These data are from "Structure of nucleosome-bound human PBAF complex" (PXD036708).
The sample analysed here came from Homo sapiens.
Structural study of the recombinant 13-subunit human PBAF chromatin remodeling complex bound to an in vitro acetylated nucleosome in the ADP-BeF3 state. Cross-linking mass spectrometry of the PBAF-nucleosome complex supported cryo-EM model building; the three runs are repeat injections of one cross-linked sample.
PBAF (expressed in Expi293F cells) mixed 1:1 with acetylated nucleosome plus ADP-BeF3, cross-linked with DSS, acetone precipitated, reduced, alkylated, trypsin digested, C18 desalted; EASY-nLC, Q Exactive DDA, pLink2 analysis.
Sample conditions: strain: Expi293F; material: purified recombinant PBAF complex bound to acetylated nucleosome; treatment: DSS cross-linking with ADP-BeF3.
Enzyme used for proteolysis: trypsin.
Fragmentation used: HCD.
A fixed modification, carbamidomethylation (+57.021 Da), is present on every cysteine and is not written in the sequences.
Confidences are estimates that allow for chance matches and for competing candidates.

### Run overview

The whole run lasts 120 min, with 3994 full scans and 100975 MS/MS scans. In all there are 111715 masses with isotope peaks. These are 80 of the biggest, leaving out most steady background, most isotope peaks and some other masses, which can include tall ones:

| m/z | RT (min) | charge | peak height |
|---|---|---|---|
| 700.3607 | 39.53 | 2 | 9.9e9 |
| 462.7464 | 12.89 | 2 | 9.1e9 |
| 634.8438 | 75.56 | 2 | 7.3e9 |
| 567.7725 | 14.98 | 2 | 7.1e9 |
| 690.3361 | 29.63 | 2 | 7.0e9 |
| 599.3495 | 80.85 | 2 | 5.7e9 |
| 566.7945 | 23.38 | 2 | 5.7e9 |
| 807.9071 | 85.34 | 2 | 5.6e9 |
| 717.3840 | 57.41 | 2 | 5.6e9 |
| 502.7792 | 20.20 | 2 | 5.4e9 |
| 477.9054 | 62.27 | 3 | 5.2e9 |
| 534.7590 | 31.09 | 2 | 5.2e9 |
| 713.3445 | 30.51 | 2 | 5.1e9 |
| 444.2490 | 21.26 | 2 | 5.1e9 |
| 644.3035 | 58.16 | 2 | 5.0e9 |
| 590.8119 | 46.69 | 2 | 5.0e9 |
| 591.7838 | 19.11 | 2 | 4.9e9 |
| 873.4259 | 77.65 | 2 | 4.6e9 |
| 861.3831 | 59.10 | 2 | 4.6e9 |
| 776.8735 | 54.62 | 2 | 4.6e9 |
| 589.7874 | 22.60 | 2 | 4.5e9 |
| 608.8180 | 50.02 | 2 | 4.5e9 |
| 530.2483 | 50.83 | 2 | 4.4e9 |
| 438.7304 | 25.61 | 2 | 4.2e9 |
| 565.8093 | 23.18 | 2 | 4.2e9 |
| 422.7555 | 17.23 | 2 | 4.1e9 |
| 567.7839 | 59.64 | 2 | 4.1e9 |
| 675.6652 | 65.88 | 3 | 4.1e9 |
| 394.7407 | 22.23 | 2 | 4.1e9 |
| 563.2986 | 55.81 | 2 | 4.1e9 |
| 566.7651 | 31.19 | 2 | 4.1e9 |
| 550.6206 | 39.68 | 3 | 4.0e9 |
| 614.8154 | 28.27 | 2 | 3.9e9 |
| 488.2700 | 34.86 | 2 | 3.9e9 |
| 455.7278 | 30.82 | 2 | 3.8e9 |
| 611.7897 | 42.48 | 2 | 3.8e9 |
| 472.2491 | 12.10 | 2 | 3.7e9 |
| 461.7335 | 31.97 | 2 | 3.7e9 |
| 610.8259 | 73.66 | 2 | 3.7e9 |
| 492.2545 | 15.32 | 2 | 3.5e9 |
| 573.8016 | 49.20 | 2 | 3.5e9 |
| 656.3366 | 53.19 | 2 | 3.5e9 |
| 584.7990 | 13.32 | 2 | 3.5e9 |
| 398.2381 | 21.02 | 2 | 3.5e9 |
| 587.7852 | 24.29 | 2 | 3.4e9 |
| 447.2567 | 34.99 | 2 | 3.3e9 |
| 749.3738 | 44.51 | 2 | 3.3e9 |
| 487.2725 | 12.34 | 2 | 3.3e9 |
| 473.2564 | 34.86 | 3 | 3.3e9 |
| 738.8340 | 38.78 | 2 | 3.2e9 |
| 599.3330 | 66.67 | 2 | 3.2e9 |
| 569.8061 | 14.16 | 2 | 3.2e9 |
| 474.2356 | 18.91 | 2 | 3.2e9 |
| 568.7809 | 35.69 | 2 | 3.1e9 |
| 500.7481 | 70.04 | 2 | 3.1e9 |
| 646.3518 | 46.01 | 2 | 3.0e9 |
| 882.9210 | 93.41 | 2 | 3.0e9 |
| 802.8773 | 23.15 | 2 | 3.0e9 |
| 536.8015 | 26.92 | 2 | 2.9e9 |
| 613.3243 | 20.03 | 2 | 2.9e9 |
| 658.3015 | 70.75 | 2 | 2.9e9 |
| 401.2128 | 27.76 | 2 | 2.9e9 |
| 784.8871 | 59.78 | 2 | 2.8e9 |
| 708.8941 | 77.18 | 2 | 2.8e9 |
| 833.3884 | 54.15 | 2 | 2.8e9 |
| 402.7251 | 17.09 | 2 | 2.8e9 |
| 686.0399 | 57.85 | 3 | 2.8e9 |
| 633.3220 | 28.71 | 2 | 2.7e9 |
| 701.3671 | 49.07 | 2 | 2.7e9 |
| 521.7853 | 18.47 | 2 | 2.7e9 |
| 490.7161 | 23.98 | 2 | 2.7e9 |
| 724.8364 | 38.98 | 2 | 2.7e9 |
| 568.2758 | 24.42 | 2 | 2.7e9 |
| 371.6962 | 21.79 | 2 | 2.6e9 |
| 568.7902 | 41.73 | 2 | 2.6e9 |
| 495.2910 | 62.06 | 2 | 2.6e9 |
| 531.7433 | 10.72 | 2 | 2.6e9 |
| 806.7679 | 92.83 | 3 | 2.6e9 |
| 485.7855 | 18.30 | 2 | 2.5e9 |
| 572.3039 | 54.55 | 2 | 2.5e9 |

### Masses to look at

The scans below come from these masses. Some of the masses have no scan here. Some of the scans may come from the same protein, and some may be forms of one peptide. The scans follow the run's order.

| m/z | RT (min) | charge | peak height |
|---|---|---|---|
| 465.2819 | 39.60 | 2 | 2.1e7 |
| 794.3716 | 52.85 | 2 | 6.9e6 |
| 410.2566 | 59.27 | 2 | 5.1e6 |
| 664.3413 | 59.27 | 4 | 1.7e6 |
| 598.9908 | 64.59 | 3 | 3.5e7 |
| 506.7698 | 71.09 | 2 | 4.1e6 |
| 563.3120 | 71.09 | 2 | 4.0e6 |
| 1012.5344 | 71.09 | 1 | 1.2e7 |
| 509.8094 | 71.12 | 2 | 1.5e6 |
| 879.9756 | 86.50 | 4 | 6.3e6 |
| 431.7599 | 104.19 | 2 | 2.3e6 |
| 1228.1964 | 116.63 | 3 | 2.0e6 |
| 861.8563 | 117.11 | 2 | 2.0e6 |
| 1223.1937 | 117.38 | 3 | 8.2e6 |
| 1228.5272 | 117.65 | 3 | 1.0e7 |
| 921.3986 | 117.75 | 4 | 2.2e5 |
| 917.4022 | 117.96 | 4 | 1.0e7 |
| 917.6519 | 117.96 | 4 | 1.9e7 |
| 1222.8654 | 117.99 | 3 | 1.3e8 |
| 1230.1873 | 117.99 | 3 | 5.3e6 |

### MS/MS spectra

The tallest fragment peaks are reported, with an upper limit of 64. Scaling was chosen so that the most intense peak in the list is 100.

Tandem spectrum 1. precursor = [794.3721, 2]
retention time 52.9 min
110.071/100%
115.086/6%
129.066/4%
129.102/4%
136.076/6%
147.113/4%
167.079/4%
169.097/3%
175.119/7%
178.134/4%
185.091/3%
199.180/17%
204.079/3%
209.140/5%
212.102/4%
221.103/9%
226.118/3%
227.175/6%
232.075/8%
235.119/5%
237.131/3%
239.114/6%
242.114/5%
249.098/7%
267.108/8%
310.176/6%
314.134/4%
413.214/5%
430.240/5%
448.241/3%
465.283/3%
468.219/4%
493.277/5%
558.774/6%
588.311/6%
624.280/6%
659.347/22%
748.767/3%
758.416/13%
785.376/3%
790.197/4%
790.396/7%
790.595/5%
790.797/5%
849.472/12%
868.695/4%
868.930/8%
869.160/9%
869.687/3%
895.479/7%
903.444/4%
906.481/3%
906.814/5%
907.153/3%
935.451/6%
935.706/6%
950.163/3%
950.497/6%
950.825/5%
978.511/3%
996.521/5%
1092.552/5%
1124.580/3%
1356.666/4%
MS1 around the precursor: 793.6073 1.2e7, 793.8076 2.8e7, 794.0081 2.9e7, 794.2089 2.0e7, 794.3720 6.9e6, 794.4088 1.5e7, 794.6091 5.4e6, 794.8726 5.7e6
Putative peptide: ACTYNEPESLIYK - good
Interpreted peaks:
849.472: y7
232.075: b2
136.076: imm(Y)
310.176: y2
1092.552: y9
1356.666: y11
147.113: y1
129.102: y1-H2O
204.079: a2
978.511: y8

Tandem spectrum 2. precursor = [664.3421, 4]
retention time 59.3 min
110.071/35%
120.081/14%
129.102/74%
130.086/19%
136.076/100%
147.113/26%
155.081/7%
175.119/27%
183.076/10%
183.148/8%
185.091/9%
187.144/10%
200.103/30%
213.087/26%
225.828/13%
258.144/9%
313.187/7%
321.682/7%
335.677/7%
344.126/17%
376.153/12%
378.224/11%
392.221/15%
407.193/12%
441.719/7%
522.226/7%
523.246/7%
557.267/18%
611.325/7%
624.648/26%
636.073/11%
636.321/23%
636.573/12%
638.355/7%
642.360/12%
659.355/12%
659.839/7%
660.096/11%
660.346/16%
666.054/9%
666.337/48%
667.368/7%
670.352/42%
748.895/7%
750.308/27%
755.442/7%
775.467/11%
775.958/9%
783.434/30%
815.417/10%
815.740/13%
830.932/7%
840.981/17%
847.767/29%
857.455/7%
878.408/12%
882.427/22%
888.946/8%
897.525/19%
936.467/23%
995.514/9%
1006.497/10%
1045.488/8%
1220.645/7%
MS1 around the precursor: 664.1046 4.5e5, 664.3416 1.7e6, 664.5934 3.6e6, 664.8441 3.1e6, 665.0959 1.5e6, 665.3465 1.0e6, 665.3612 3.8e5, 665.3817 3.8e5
Putative peptide: LPSRSELPDYYLTIKKPMDMEK - firm
Interpreted peaks:
136.076: imm(Y)
129.102: y1-H2O
670.352: b6
783.434: b7
847.767: y21^3+
750.308: y6
147.113: y1
624.648: y15^3+
213.087: internal PD
936.467: y15^2+
636.321: y21^4+ isotope
130.086: y1-NH3
557.267: internal PSRSE
344.126: internal PMD
660.346: parent-NH3^4+ isotope
392.221: b7^2+
642.360: a6
878.408: y7
636.573: y21^4+ 2nd isotope
407.193: y3
376.153: internal PDY
660.096: parent-NH3^4+
636.073: y21^4+
815.417: y20^3+
1006.497: y8
185.091: internal PS
258.144: y2-H2O
995.514: b9
183.148: a2
335.677: b6^2+
755.442: a7
667.368: y11^2+
748.895: y12^2+
659.839: parent-H2O^4+
522.226: y4
1220.645: y10

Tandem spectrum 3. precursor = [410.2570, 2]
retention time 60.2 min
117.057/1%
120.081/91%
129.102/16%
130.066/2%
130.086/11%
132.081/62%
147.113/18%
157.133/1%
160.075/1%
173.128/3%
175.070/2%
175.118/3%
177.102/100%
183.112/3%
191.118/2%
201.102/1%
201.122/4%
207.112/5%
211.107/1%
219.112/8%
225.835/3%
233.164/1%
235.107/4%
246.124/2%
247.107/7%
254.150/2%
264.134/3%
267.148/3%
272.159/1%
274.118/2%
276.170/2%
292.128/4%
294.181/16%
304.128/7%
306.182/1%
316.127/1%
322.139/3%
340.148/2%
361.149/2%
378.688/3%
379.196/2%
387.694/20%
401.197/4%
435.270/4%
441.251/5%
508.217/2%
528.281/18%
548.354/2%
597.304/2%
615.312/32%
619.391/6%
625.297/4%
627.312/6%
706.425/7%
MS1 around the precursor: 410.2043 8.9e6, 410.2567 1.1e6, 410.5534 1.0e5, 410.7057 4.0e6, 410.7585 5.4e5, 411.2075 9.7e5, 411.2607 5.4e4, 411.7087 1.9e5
Putative peptide: LSAIFLR - firm
Interpreted peaks:
120.081: imm(F)
706.425: y6
619.391: y5
435.270: y3
201.122: b2
173.128: a2
175.118: y1
183.112: b2-H2O
548.354: y4
254.150: b3-H2O
272.159: b3

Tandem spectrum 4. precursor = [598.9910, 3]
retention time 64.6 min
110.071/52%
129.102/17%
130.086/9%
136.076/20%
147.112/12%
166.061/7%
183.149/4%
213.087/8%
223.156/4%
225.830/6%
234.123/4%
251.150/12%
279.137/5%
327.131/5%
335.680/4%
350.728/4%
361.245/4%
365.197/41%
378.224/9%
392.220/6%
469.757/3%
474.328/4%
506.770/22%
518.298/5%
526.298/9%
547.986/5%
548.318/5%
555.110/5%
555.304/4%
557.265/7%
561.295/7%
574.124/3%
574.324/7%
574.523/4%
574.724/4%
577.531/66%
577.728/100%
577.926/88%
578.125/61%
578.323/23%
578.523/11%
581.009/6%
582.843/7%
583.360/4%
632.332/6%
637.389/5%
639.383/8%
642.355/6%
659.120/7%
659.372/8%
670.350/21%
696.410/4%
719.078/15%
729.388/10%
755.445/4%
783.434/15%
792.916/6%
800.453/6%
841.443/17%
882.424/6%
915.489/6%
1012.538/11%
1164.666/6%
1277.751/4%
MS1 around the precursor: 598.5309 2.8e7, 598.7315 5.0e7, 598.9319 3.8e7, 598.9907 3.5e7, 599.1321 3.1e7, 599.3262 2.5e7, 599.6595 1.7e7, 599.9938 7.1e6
Compared with scan 2, this peptide measures about 859.39 Da lighter. Shared peaks include that scan's b6, b6^2+, b7, b7^2+ and y1. Shifted by that mass, divided by the ion's charge: that scan's y15^2+ to 506.770 (y8^2+ here), y21^3+ to 561.295 (y14^3+ here).
Putative peptide: LPSRSELPDYYLTIK - firm
Interpreted peaks:
506.770: y8^2+
670.350: b6
136.076: imm(Y)
841.443: y14^2+
129.102: y1-H2O
783.434: b7
147.112: y1
1012.538: y8
130.086: y1-NH3
561.295: y14^3+
792.916: y13^2+
392.220: b7^2+
915.489: y7
642.355: a6
800.453: y6
637.389: y5
361.245: y3
335.680: b6^2+
183.149: a2
474.328: y4
755.445: a7

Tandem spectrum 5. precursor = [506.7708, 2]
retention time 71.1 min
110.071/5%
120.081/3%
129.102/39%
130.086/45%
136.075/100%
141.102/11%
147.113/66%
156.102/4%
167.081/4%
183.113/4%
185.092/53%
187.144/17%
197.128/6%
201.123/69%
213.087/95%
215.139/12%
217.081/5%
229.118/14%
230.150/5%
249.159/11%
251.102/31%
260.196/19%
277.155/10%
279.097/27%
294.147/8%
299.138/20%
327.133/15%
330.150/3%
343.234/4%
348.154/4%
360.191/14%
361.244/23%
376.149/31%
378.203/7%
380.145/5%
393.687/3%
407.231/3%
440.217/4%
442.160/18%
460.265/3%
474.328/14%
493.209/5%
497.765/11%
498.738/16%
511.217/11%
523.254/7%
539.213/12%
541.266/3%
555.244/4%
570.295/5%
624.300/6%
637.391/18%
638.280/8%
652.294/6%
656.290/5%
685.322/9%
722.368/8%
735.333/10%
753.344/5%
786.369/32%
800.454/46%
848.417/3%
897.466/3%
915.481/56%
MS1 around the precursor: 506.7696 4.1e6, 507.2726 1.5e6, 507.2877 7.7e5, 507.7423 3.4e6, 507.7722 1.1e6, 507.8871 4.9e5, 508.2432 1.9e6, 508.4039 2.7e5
Compared with scan 4, the neutral mass is about 782.42 Da lighter. The peaks in common include that scan's y1, y3, y4, y5, y6 and y7.
Putative peptide: PDYYLTIK - firm
Interpreted peaks:
136.075: imm(Y)
213.087: b2
147.113: y1
915.481: y7
185.092: a2
800.454: y6
130.086: y1-NH3
129.102: y1-H2O
376.149: b3
251.102: internal DY-CO
279.097: internal DY
361.244: y3
299.138: internal YY-CO
260.196: y2
637.391: y5
442.160: internal DYY
187.144: internal LT-CO
327.133: internal YY
360.191: internal YLT-H2O
474.328: y4
215.139: internal LT
539.213: b4
497.765: parent-H2O^2+
249.159: internal YL-CO
511.217: a4
277.155: internal YL
735.333: b6-H2O
378.203: internal YLT
197.128: internal LT-H2O
652.294: b5
624.300: a5
753.344: b6
555.244: internal DYYL
440.217: internal YYL
348.154: a3
343.234: y3-H2O
897.466: y7-H2O
541.266: internal YYLT
848.417: b7-H2O

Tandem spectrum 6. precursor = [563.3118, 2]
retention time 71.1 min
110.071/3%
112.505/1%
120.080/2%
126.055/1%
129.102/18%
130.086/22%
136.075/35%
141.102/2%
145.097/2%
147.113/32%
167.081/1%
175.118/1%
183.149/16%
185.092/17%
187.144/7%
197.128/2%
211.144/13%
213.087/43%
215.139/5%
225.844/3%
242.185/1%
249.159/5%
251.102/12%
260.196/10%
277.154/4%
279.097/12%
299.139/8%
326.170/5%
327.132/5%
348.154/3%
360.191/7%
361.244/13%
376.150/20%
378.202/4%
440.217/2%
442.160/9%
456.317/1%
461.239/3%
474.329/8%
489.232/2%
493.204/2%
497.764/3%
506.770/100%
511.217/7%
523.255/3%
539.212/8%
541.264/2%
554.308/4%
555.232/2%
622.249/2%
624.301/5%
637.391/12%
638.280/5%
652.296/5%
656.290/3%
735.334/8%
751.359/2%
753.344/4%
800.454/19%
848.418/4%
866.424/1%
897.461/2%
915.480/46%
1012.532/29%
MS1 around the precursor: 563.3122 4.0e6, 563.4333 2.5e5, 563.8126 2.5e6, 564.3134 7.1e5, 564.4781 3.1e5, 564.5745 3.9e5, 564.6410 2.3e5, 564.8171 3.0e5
Against scan 5, this peptide measures about 113.08 Da heavier. The two peak together, so the shorter may have broken off the longer in the ion source. Recurring here: that scan's y1, y2, y3, y4, y5, y6 and y7. Shifted by that mass: scan 5's b2 to 326.170 (b3 here), b3 to 489.232 (b4 here), b4 to 652.296 (b5 here), b6 to 866.424 (b7 here).
Putative peptide: LPDYYLTIK - firm
Interpreted peaks:
506.770: y8^2+
915.480: y7
213.087: internal PD
136.075: imm(Y)
147.113: y1
1012.532: y8
130.086: y1-NH3
376.150: internal PDY
800.454: y6
129.102: y1-H2O
185.092: internal PD-CO
183.149: a2
361.244: y3
211.144: b2
251.102: internal DY-CO
279.097: internal DY
637.391: y5
260.196: y2
442.160: internal DYY
539.212: internal PDYY
474.329: y4
299.139: internal YY-CO
187.144: internal LT-CO
360.191: internal YLT-H2O
327.132: internal YY
326.170: b3
652.296: b5
624.301: a5
249.159: internal YL-CO
215.139: internal LT
277.154: internal YL
378.202: internal YLT
753.344: internal PDYYLT
848.418: b7-H2O
554.308: parent-H2O^2+
497.764: y8-H2O^2+
461.239: a4
489.232: b4
197.128: internal LT-H2O
440.217: internal YYL
897.461: y7-H2O
541.264: internal YYLT
456.317: y4-H2O
242.185: y2-H2O
866.424: b7

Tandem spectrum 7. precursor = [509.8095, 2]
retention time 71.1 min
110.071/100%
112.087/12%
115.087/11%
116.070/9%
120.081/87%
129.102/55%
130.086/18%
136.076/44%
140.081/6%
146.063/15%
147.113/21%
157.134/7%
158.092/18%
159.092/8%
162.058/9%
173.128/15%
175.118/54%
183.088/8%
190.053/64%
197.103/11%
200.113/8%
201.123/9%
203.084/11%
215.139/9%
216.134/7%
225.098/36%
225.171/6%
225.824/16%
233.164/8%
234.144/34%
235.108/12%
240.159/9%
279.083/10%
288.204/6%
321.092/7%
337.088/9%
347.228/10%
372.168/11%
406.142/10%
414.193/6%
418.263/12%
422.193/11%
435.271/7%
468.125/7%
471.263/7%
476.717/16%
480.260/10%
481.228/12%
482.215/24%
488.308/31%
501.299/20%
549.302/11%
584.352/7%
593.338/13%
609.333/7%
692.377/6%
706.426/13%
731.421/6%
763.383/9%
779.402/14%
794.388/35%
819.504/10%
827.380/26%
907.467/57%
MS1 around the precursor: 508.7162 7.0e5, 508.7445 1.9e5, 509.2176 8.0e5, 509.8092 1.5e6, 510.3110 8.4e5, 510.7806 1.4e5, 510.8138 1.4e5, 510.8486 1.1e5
Compared with scan 3, the neutral mass is about 199.11 Da heavier. Recurring here: scan 3's y1, y3 and y6. Moved by the same mass: scan 3's b3 to 471.263 (b4 here).
Putative peptide: (carb)-RLSAIFLR - fair
Interpreted peaks:
120.081: imm(F)
175.118: y1
501.299: parent-NH3^2+
158.092: y1-NH3
706.426: y6
112.087: imm(R-NH3)
819.504: y7
200.113: b1
584.352: b5
435.271: y3
471.263: b4
288.204: y2
731.421: b6

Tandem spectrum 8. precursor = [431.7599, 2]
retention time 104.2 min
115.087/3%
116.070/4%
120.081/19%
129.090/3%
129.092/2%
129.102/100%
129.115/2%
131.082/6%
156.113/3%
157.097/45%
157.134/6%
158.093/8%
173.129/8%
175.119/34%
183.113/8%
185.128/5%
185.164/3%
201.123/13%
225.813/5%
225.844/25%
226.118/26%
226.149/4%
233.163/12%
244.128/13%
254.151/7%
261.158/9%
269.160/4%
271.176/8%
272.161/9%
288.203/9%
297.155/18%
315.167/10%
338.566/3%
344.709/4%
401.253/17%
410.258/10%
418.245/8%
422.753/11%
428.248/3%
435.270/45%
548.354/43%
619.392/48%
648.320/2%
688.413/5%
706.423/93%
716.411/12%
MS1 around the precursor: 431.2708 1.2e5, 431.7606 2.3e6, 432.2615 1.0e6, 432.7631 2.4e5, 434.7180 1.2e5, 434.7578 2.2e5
Against scan 3, this peptide measures about 43.01 Da heavier. The peaks in common include that scan's y1, y3, y4, y5 and y6. Moved by the same mass: scan 3's b2 to 244.128, b3 to 315.167.
Putative peptide: (carb)-LSAIFLR - good
Interpreted peaks:
129.102: a1
706.423: y6
619.392: y5
157.097: b1
435.270: y3
548.354: y4
175.119: y1
226.118: b2-H2O
120.081: imm(F)
297.155: b3-H2O
244.128: b2
233.163: internal IF-CO
422.753: parent-H2O^2+
315.167: b3
261.158: internal IF
272.161: internal SAI
288.203: y2
271.176: y2-NH3
158.093: y1-NH3
418.245: y3-NH3
254.151: internal SAI-H2O
157.134: internal AI-CO
185.128: internal AI
344.709: y6-H2O^2+
428.248: b4
129.115: imm(R)

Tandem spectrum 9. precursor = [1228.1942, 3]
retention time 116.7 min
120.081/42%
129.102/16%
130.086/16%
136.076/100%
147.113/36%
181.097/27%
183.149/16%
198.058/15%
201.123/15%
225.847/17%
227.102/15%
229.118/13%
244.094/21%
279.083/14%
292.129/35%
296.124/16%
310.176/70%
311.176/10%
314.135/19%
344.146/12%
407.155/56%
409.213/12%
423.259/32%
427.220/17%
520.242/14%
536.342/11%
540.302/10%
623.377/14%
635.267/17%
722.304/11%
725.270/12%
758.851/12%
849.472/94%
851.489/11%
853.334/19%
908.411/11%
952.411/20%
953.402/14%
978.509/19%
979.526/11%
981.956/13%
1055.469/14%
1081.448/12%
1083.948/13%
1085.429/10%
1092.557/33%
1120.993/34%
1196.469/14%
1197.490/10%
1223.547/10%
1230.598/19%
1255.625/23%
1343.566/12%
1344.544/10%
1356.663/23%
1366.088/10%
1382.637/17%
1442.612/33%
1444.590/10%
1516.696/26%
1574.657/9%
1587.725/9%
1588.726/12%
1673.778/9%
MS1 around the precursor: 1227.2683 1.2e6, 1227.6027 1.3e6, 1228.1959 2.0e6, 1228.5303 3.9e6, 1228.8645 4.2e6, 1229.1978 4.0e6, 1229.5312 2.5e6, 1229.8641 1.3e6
Relative to scan 1, this peptide measures about 2094.83 Da heavier. The peaks in common include scan 1's y1, y2, y7, y8, y9 and y11.
Putative peptide: YQDIDSMVEDFVMM(ox)FNNACTYNEPESLIYK - good; YQDIDSMVEDFVM(ox)MFNNACTYNEPESLIYK - speculative
The site of the modification is ambiguous.
Interpreted peaks, assuming the first:
136.076: imm(Y)
849.472: y7
310.176: y2
407.155: b3
120.081: imm(F)
147.113: y1
292.129: b2
1120.993: y18^2+
1092.557: y9
1442.612: b12
423.259: y3
1516.696: y12
1255.625: y10
1356.663: y11
244.094: internal QD
952.411: b8
314.135: internal PES
978.509: y8
853.334: b7
427.220: internal PESL
635.267: b5
129.102: y1-H2O
130.086: y1-NH3
296.124: internal PES-H2O
227.102: internal EP
201.123: internal SL
279.083: internal MM(ox)
1055.469: y17^2+
623.377: y5
520.242: b4
1196.469: b10
229.118: internal DI
981.956: y16^2+
1081.448: b9
758.851: y12^2+
344.146: internal DID
1588.726: y13 isotope
536.342: y4
722.304: b6
908.411: y15^2+
540.302: internal PESLI
1366.088: y22^2+
1587.725: y13

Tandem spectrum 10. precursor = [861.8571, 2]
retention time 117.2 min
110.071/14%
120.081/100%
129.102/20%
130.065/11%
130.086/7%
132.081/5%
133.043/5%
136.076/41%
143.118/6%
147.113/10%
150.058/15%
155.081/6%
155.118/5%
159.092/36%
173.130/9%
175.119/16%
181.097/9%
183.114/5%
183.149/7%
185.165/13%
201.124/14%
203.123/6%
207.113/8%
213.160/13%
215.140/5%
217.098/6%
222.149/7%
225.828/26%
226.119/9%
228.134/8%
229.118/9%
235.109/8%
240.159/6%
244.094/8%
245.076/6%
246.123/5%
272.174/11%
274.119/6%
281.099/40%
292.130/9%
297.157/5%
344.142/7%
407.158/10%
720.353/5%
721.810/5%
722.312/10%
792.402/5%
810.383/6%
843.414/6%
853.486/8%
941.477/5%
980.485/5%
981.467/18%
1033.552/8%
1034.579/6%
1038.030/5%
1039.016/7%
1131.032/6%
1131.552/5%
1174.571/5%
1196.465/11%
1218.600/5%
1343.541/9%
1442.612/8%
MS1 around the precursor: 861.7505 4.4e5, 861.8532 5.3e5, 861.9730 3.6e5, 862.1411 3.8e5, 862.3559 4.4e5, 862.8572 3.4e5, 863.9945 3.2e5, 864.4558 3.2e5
Against scan 9, this peptide measures about 1959.86 Da lighter. Shared peaks include that scan's b2, b3, b6, b10 and b12.
Putative peptide: YQDIDSMVEDFVMM - firm
Interpreted peaks:
120.081: imm(F)
136.076: imm(Y)
281.099: y2
150.058: y1
1196.465: b10
722.312: b6
407.158: b3
1343.541: b11
292.130: b2
1442.612: b12
344.142: internal DID
274.119: b2-H2O

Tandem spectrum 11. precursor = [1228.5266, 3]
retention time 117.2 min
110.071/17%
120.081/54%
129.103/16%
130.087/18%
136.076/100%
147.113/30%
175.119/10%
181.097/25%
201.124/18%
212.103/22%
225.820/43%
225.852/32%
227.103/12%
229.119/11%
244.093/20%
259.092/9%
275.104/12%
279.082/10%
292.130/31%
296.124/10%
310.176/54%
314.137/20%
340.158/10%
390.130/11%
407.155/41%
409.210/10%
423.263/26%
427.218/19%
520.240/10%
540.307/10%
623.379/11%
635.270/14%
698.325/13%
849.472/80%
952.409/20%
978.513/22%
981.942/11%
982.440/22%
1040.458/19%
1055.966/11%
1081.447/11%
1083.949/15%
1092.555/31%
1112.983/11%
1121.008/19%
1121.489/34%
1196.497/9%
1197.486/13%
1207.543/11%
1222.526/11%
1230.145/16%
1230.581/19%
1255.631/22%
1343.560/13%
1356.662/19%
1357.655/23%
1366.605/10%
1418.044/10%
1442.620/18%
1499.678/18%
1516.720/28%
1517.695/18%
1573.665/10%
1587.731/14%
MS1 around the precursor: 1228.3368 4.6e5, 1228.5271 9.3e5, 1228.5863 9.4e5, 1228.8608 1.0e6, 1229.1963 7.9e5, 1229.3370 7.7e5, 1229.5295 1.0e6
Putative peptide: YQDIDSMVEDFVMM(ox)FNNACTYNEPESLIYK isolated at M+1 - good; YQDIDSMVEDFVM(ox)MFNNACTYNEPESLIYK isolated at M+1 - speculative
The site of the modification is ambiguous.
Interpreted peaks, assuming the first:
136.076: imm(Y)
849.472: y7
310.176: y2
120.081: imm(F)
407.155: b3
1092.555: y9
292.130: b2
147.113: y1
1516.720: y12
423.263: y3
1357.655: y11 isotope
978.513: y8
982.440: y16^2+ isotope
1255.631: y10
952.409: b8
314.137: internal PES
244.093: internal QD
1121.008: y18^2+
427.218: internal PESL
1356.662: y11
1499.678: y12-NH3
1442.620: b12
130.087: y1-NH3
201.124: internal SL
129.103: y1-H2O
635.270: b5
1587.731: y13
1343.560: b11
227.103: internal EP
275.104: b2-NH3
1222.526: parent-NH3^3+
623.379: y5
981.942: y16^2+
229.119: internal DI
390.130: b3-NH3
1081.447: b9
296.124: internal PES-H2O
279.082: internal MM(ox)
540.307: internal PESLI
520.240: b4
1573.665: b13
1196.497: b10

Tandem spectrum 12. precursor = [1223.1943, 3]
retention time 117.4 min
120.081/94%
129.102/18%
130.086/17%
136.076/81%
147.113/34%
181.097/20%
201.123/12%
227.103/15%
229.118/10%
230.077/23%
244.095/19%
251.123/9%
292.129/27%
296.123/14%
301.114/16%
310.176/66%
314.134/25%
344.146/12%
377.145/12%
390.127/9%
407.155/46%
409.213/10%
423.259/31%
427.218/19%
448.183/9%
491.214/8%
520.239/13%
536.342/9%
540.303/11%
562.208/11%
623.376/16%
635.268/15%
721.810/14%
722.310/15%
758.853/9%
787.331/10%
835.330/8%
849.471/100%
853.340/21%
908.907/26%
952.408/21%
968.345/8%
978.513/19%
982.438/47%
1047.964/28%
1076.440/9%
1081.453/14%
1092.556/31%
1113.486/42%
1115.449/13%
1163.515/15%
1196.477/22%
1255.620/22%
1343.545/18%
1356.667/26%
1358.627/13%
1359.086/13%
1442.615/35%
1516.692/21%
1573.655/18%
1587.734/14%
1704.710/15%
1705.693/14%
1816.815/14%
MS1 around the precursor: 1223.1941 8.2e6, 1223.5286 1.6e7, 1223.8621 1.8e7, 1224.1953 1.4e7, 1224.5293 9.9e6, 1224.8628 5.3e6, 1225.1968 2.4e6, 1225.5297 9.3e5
Putative peptide: YQDIDSMVEDFVMMFNN(deam)ACTYNEPESLIYK - tentative; YQDIDSMVEDFVMMFN(deam)NACTYNEPESLIYK - tentative; YQDIDSMVEDFVMMFNNACTYNEPESLIYK isolated at M+1 - speculative
Interpreted peaks, assuming the first:
849.471: y7
120.081: imm(F)
136.076: imm(Y)
310.176: y2
982.438: y16^2+
407.155: b3
1113.486: y18^2+
1442.615: b12
147.113: y1
423.259: y3
1092.556: y9
1047.964: y17^2+
292.129: b2
1356.667: y11
908.907: y15^2+
314.134: internal PES
230.077: internal NN(deam)
1255.620: y10
1196.477: b10
1516.692: y12
853.340: b7
952.408: b8
427.218: internal PESL
978.513: y8
244.095: internal QD
1343.545: b11
1573.655: b13
129.102: y1-H2O
130.086: y1-NH3
623.376: y5
301.114: internal NN(deam)A
635.268: b5
227.103: internal EP
1816.815: y15
1587.734: y13
296.123: internal PES-H2O
1081.453: b9
520.239: b4
201.123: internal SL
377.145: internal FNN(deam)
344.146: internal DID
540.303: internal PESLI
229.118: internal DI
536.342: y4
390.127: b3-NH3
758.853: y12^2+
448.183: internal FNN(deam)A
491.214: internal VEDF
835.330: b7-H2O

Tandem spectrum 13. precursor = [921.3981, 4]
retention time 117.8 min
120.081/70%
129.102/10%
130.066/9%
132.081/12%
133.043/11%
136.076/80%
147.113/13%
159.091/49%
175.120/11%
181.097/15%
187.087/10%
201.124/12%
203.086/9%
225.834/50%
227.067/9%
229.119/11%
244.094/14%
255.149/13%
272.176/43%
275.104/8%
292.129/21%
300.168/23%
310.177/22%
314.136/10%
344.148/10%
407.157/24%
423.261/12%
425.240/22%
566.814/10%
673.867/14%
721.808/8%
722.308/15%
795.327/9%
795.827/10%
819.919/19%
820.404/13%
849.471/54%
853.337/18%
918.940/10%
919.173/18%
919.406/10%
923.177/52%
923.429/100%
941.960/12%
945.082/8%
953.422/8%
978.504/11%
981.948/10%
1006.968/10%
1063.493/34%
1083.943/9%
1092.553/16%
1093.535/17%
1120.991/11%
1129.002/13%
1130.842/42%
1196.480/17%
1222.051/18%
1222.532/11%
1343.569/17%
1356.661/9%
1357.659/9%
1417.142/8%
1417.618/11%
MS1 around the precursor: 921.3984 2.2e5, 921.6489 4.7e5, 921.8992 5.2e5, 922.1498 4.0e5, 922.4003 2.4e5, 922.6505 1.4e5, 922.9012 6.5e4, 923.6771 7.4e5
Same neutral mass as scan 9, at another charge. A modification may sit on another residue here, which would move the fragments between the two sites. Recurring here: scan 9's y2, y3, y7, y8, y9, y11, y16^2+ and y18^2+.
Putative peptide: YQDIDSMVEDFVM(ox)MFNNACTYNEPESLIYK - fair; YQDIDSMVEDFVMM(ox)FNNACTYNEPESLIYK - speculative
The site of the modification is ambiguous.
Interpreted peaks, assuming the first:
136.076: imm(Y)
120.081: imm(F)
849.471: y7
407.157: b3
310.177: y2
425.240: y7^2+
292.129: b2
853.337: b7
1196.480: b10
1092.553: y9
722.308: b6
147.113: y1
423.261: y3
978.504: y8
1120.991: y18^2+
133.043: imm(C(cam))
344.148: internal DID
314.136: internal PES
981.948: y16^2+
129.102: y1-H2O
1357.659: y11 isotope
1356.661: y11
275.104: b2-NH3

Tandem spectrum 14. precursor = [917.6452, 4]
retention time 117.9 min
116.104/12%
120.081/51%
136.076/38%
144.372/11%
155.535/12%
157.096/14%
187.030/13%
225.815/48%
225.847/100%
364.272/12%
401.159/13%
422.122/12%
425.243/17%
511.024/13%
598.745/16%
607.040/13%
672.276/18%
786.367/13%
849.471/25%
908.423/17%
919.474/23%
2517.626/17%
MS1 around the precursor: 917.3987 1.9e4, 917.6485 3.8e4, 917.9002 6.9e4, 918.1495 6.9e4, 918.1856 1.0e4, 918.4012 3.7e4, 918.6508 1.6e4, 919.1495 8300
Putative peptide: YQDIDSMVEDFVMMFNNACTYNEPESLIYK isolated at M+1 - speculative; YQDIDSMVEDFVMMFNN(deam)ACTYNEPESLIYK - speculative; YQDIDSMVEDFVMMFN(deam)NACTYNEPESLIYK - speculative; YQDIDSMVEDFVMMFNNACTYN(deam)EPESLIYK - speculative
A deamidated peptide is hard to tell from a heavier isotope of the unmodified one.
Interpreted peaks, assuming the first:
120.081: imm(F)
136.076: imm(Y)
849.471: y7
425.243: y7^2+
908.423: y15^2+

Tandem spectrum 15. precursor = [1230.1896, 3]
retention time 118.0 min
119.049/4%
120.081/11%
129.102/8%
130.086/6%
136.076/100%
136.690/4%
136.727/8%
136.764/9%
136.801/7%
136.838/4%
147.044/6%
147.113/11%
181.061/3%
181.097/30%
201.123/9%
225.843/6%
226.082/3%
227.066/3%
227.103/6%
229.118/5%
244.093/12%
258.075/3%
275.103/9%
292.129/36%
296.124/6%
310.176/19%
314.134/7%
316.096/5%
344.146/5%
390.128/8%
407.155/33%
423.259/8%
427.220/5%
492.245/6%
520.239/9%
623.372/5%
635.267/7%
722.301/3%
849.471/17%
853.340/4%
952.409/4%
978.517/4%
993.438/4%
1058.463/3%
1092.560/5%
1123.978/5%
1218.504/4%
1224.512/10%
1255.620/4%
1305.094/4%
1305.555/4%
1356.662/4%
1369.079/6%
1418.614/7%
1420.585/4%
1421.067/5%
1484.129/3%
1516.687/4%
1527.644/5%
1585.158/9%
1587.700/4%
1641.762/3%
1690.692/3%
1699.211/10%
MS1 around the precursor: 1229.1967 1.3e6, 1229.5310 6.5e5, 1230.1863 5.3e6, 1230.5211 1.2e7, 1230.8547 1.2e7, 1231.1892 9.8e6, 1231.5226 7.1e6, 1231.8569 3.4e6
Putative peptide: none found

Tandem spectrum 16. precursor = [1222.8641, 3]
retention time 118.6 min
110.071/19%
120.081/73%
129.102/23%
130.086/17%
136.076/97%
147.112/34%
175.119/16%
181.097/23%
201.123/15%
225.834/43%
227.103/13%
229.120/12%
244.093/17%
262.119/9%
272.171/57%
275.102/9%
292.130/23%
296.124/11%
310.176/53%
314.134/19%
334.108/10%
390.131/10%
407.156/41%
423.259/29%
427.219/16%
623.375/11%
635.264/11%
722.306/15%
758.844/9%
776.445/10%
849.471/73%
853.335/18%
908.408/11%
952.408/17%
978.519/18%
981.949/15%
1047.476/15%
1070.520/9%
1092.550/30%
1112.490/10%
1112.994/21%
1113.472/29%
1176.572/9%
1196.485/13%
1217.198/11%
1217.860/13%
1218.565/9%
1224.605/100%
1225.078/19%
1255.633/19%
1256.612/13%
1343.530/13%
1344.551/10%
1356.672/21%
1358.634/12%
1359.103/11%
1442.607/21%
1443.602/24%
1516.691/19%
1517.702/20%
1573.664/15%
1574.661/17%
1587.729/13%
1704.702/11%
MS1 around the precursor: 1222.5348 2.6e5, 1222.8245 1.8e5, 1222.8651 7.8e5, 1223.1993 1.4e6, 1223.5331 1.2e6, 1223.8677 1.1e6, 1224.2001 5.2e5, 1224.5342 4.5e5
Compared with scan 9, this peptide measures about 15.99 Da lighter. Recurring here: scan 9's y9, y10, y11, y12, y12^2+, y13, y15^2+ and y16^2+. Moved by the same mass, divided by the ion's charge: that scan's y17^2+ to 1047.476, y18^2+ to 1112.994.
Putative peptide: YQDIDSMVEDFVMMFNNACTYNEPESLIYK - firm
Interpreted peaks:
136.076: imm(Y)
849.471: y7
120.081: imm(F)
310.176: y2
407.156: b3
147.112: y1
1092.550: y9
423.259: y3
1443.602: b12 isotope
292.130: b2
129.102: y1-H2O
1442.607: b12
1112.994: y18^2+
1356.672: y11
1517.702: y12 isotope
1255.633: y10
314.134: internal PES
1516.691: y12
978.519: y8
853.335: b7
244.093: internal QD
130.086: y1-NH3
1574.661: b13 isotope
952.408: b8
427.219: internal PESL
201.123: internal SL
981.949: y16^2+
722.306: b6
1047.476: y17^2+
1573.664: b13
1196.485: b10
1587.729: y13
1343.530: b11
227.103: internal EP
229.120: internal DI
1704.702: b14
1217.198: parent-NH3^3+
635.264: b5
296.124: internal PES-H2O
908.408: y15^2+
623.375: y5
334.108: internal DSM
390.131: b3-NH3
262.119: internal FN
758.844: y12^2+
275.102: b2-NH3

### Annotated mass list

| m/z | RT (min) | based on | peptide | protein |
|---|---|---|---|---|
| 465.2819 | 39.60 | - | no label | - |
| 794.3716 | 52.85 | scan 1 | ACTYNEPESLIYK | PBRM1 |
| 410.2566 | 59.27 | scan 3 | LSAIFLR | PBRM1 |
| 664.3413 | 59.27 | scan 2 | LPSRSELPDYYLTIKKPMDMEK | PBRM1 |
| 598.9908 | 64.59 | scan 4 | LPSRSELPDYYLTIK | PBRM1 |
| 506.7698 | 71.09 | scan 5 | PDYYLTIK | PBRM1 |
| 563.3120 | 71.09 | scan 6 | LPDYYLTIK | PBRM1 |
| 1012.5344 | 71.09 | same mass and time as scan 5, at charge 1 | PDYYLTIK | PBRM1 |
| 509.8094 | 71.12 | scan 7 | (carb)-RLSAIFLR (uncertain) | PBRM1, if the peptide is right |
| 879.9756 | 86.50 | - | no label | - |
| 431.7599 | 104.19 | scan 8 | (carb)-LSAIFLR | PBRM1 |
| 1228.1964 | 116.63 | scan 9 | YQDIDSMVEDFVMM(ox)FNNACTYNEPESLIYK (site uncertain) | PBRM1 |
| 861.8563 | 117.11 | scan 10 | YQDIDSMVEDFVMM | PBRM1 |
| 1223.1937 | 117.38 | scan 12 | YQDIDSMVEDFVMMFNN(deam)ACTYNEPESLIYK (modification uncertain) | PBRM1 |
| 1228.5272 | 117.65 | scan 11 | YQDIDSMVEDFVMM(ox)FNNACTYNEPESLIYK isolated at M+1 (site uncertain) | PBRM1 |
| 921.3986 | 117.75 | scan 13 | YQDIDSMVEDFVM(ox)MFNNACTYNEPESLIYK (site uncertain) | PBRM1 |
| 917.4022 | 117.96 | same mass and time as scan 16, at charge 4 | YQDIDSMVEDFVMMFNNACTYNEPESLIYK | PBRM1 |
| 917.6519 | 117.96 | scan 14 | YQDIDSMVEDFVMMFNNACTYNEPESLIYK isolated at M+1 (only a guess) | PBRM1, if the peptide is right |
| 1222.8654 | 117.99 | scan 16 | YQDIDSMVEDFVMMFNNACTYNEPESLIYK | PBRM1 |
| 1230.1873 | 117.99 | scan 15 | no label | - |

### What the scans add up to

- Scans 1, 2, 3, 4, 5, 6, 8, 9, 10, 11, 12, 13 and 16: 8 peptides of Protein polybromo-1 (PBRM1, Q86U86). These scans cover residues 680-708 and 718-747 of its 1689 residues. Scans 7 and 14 may belong here too.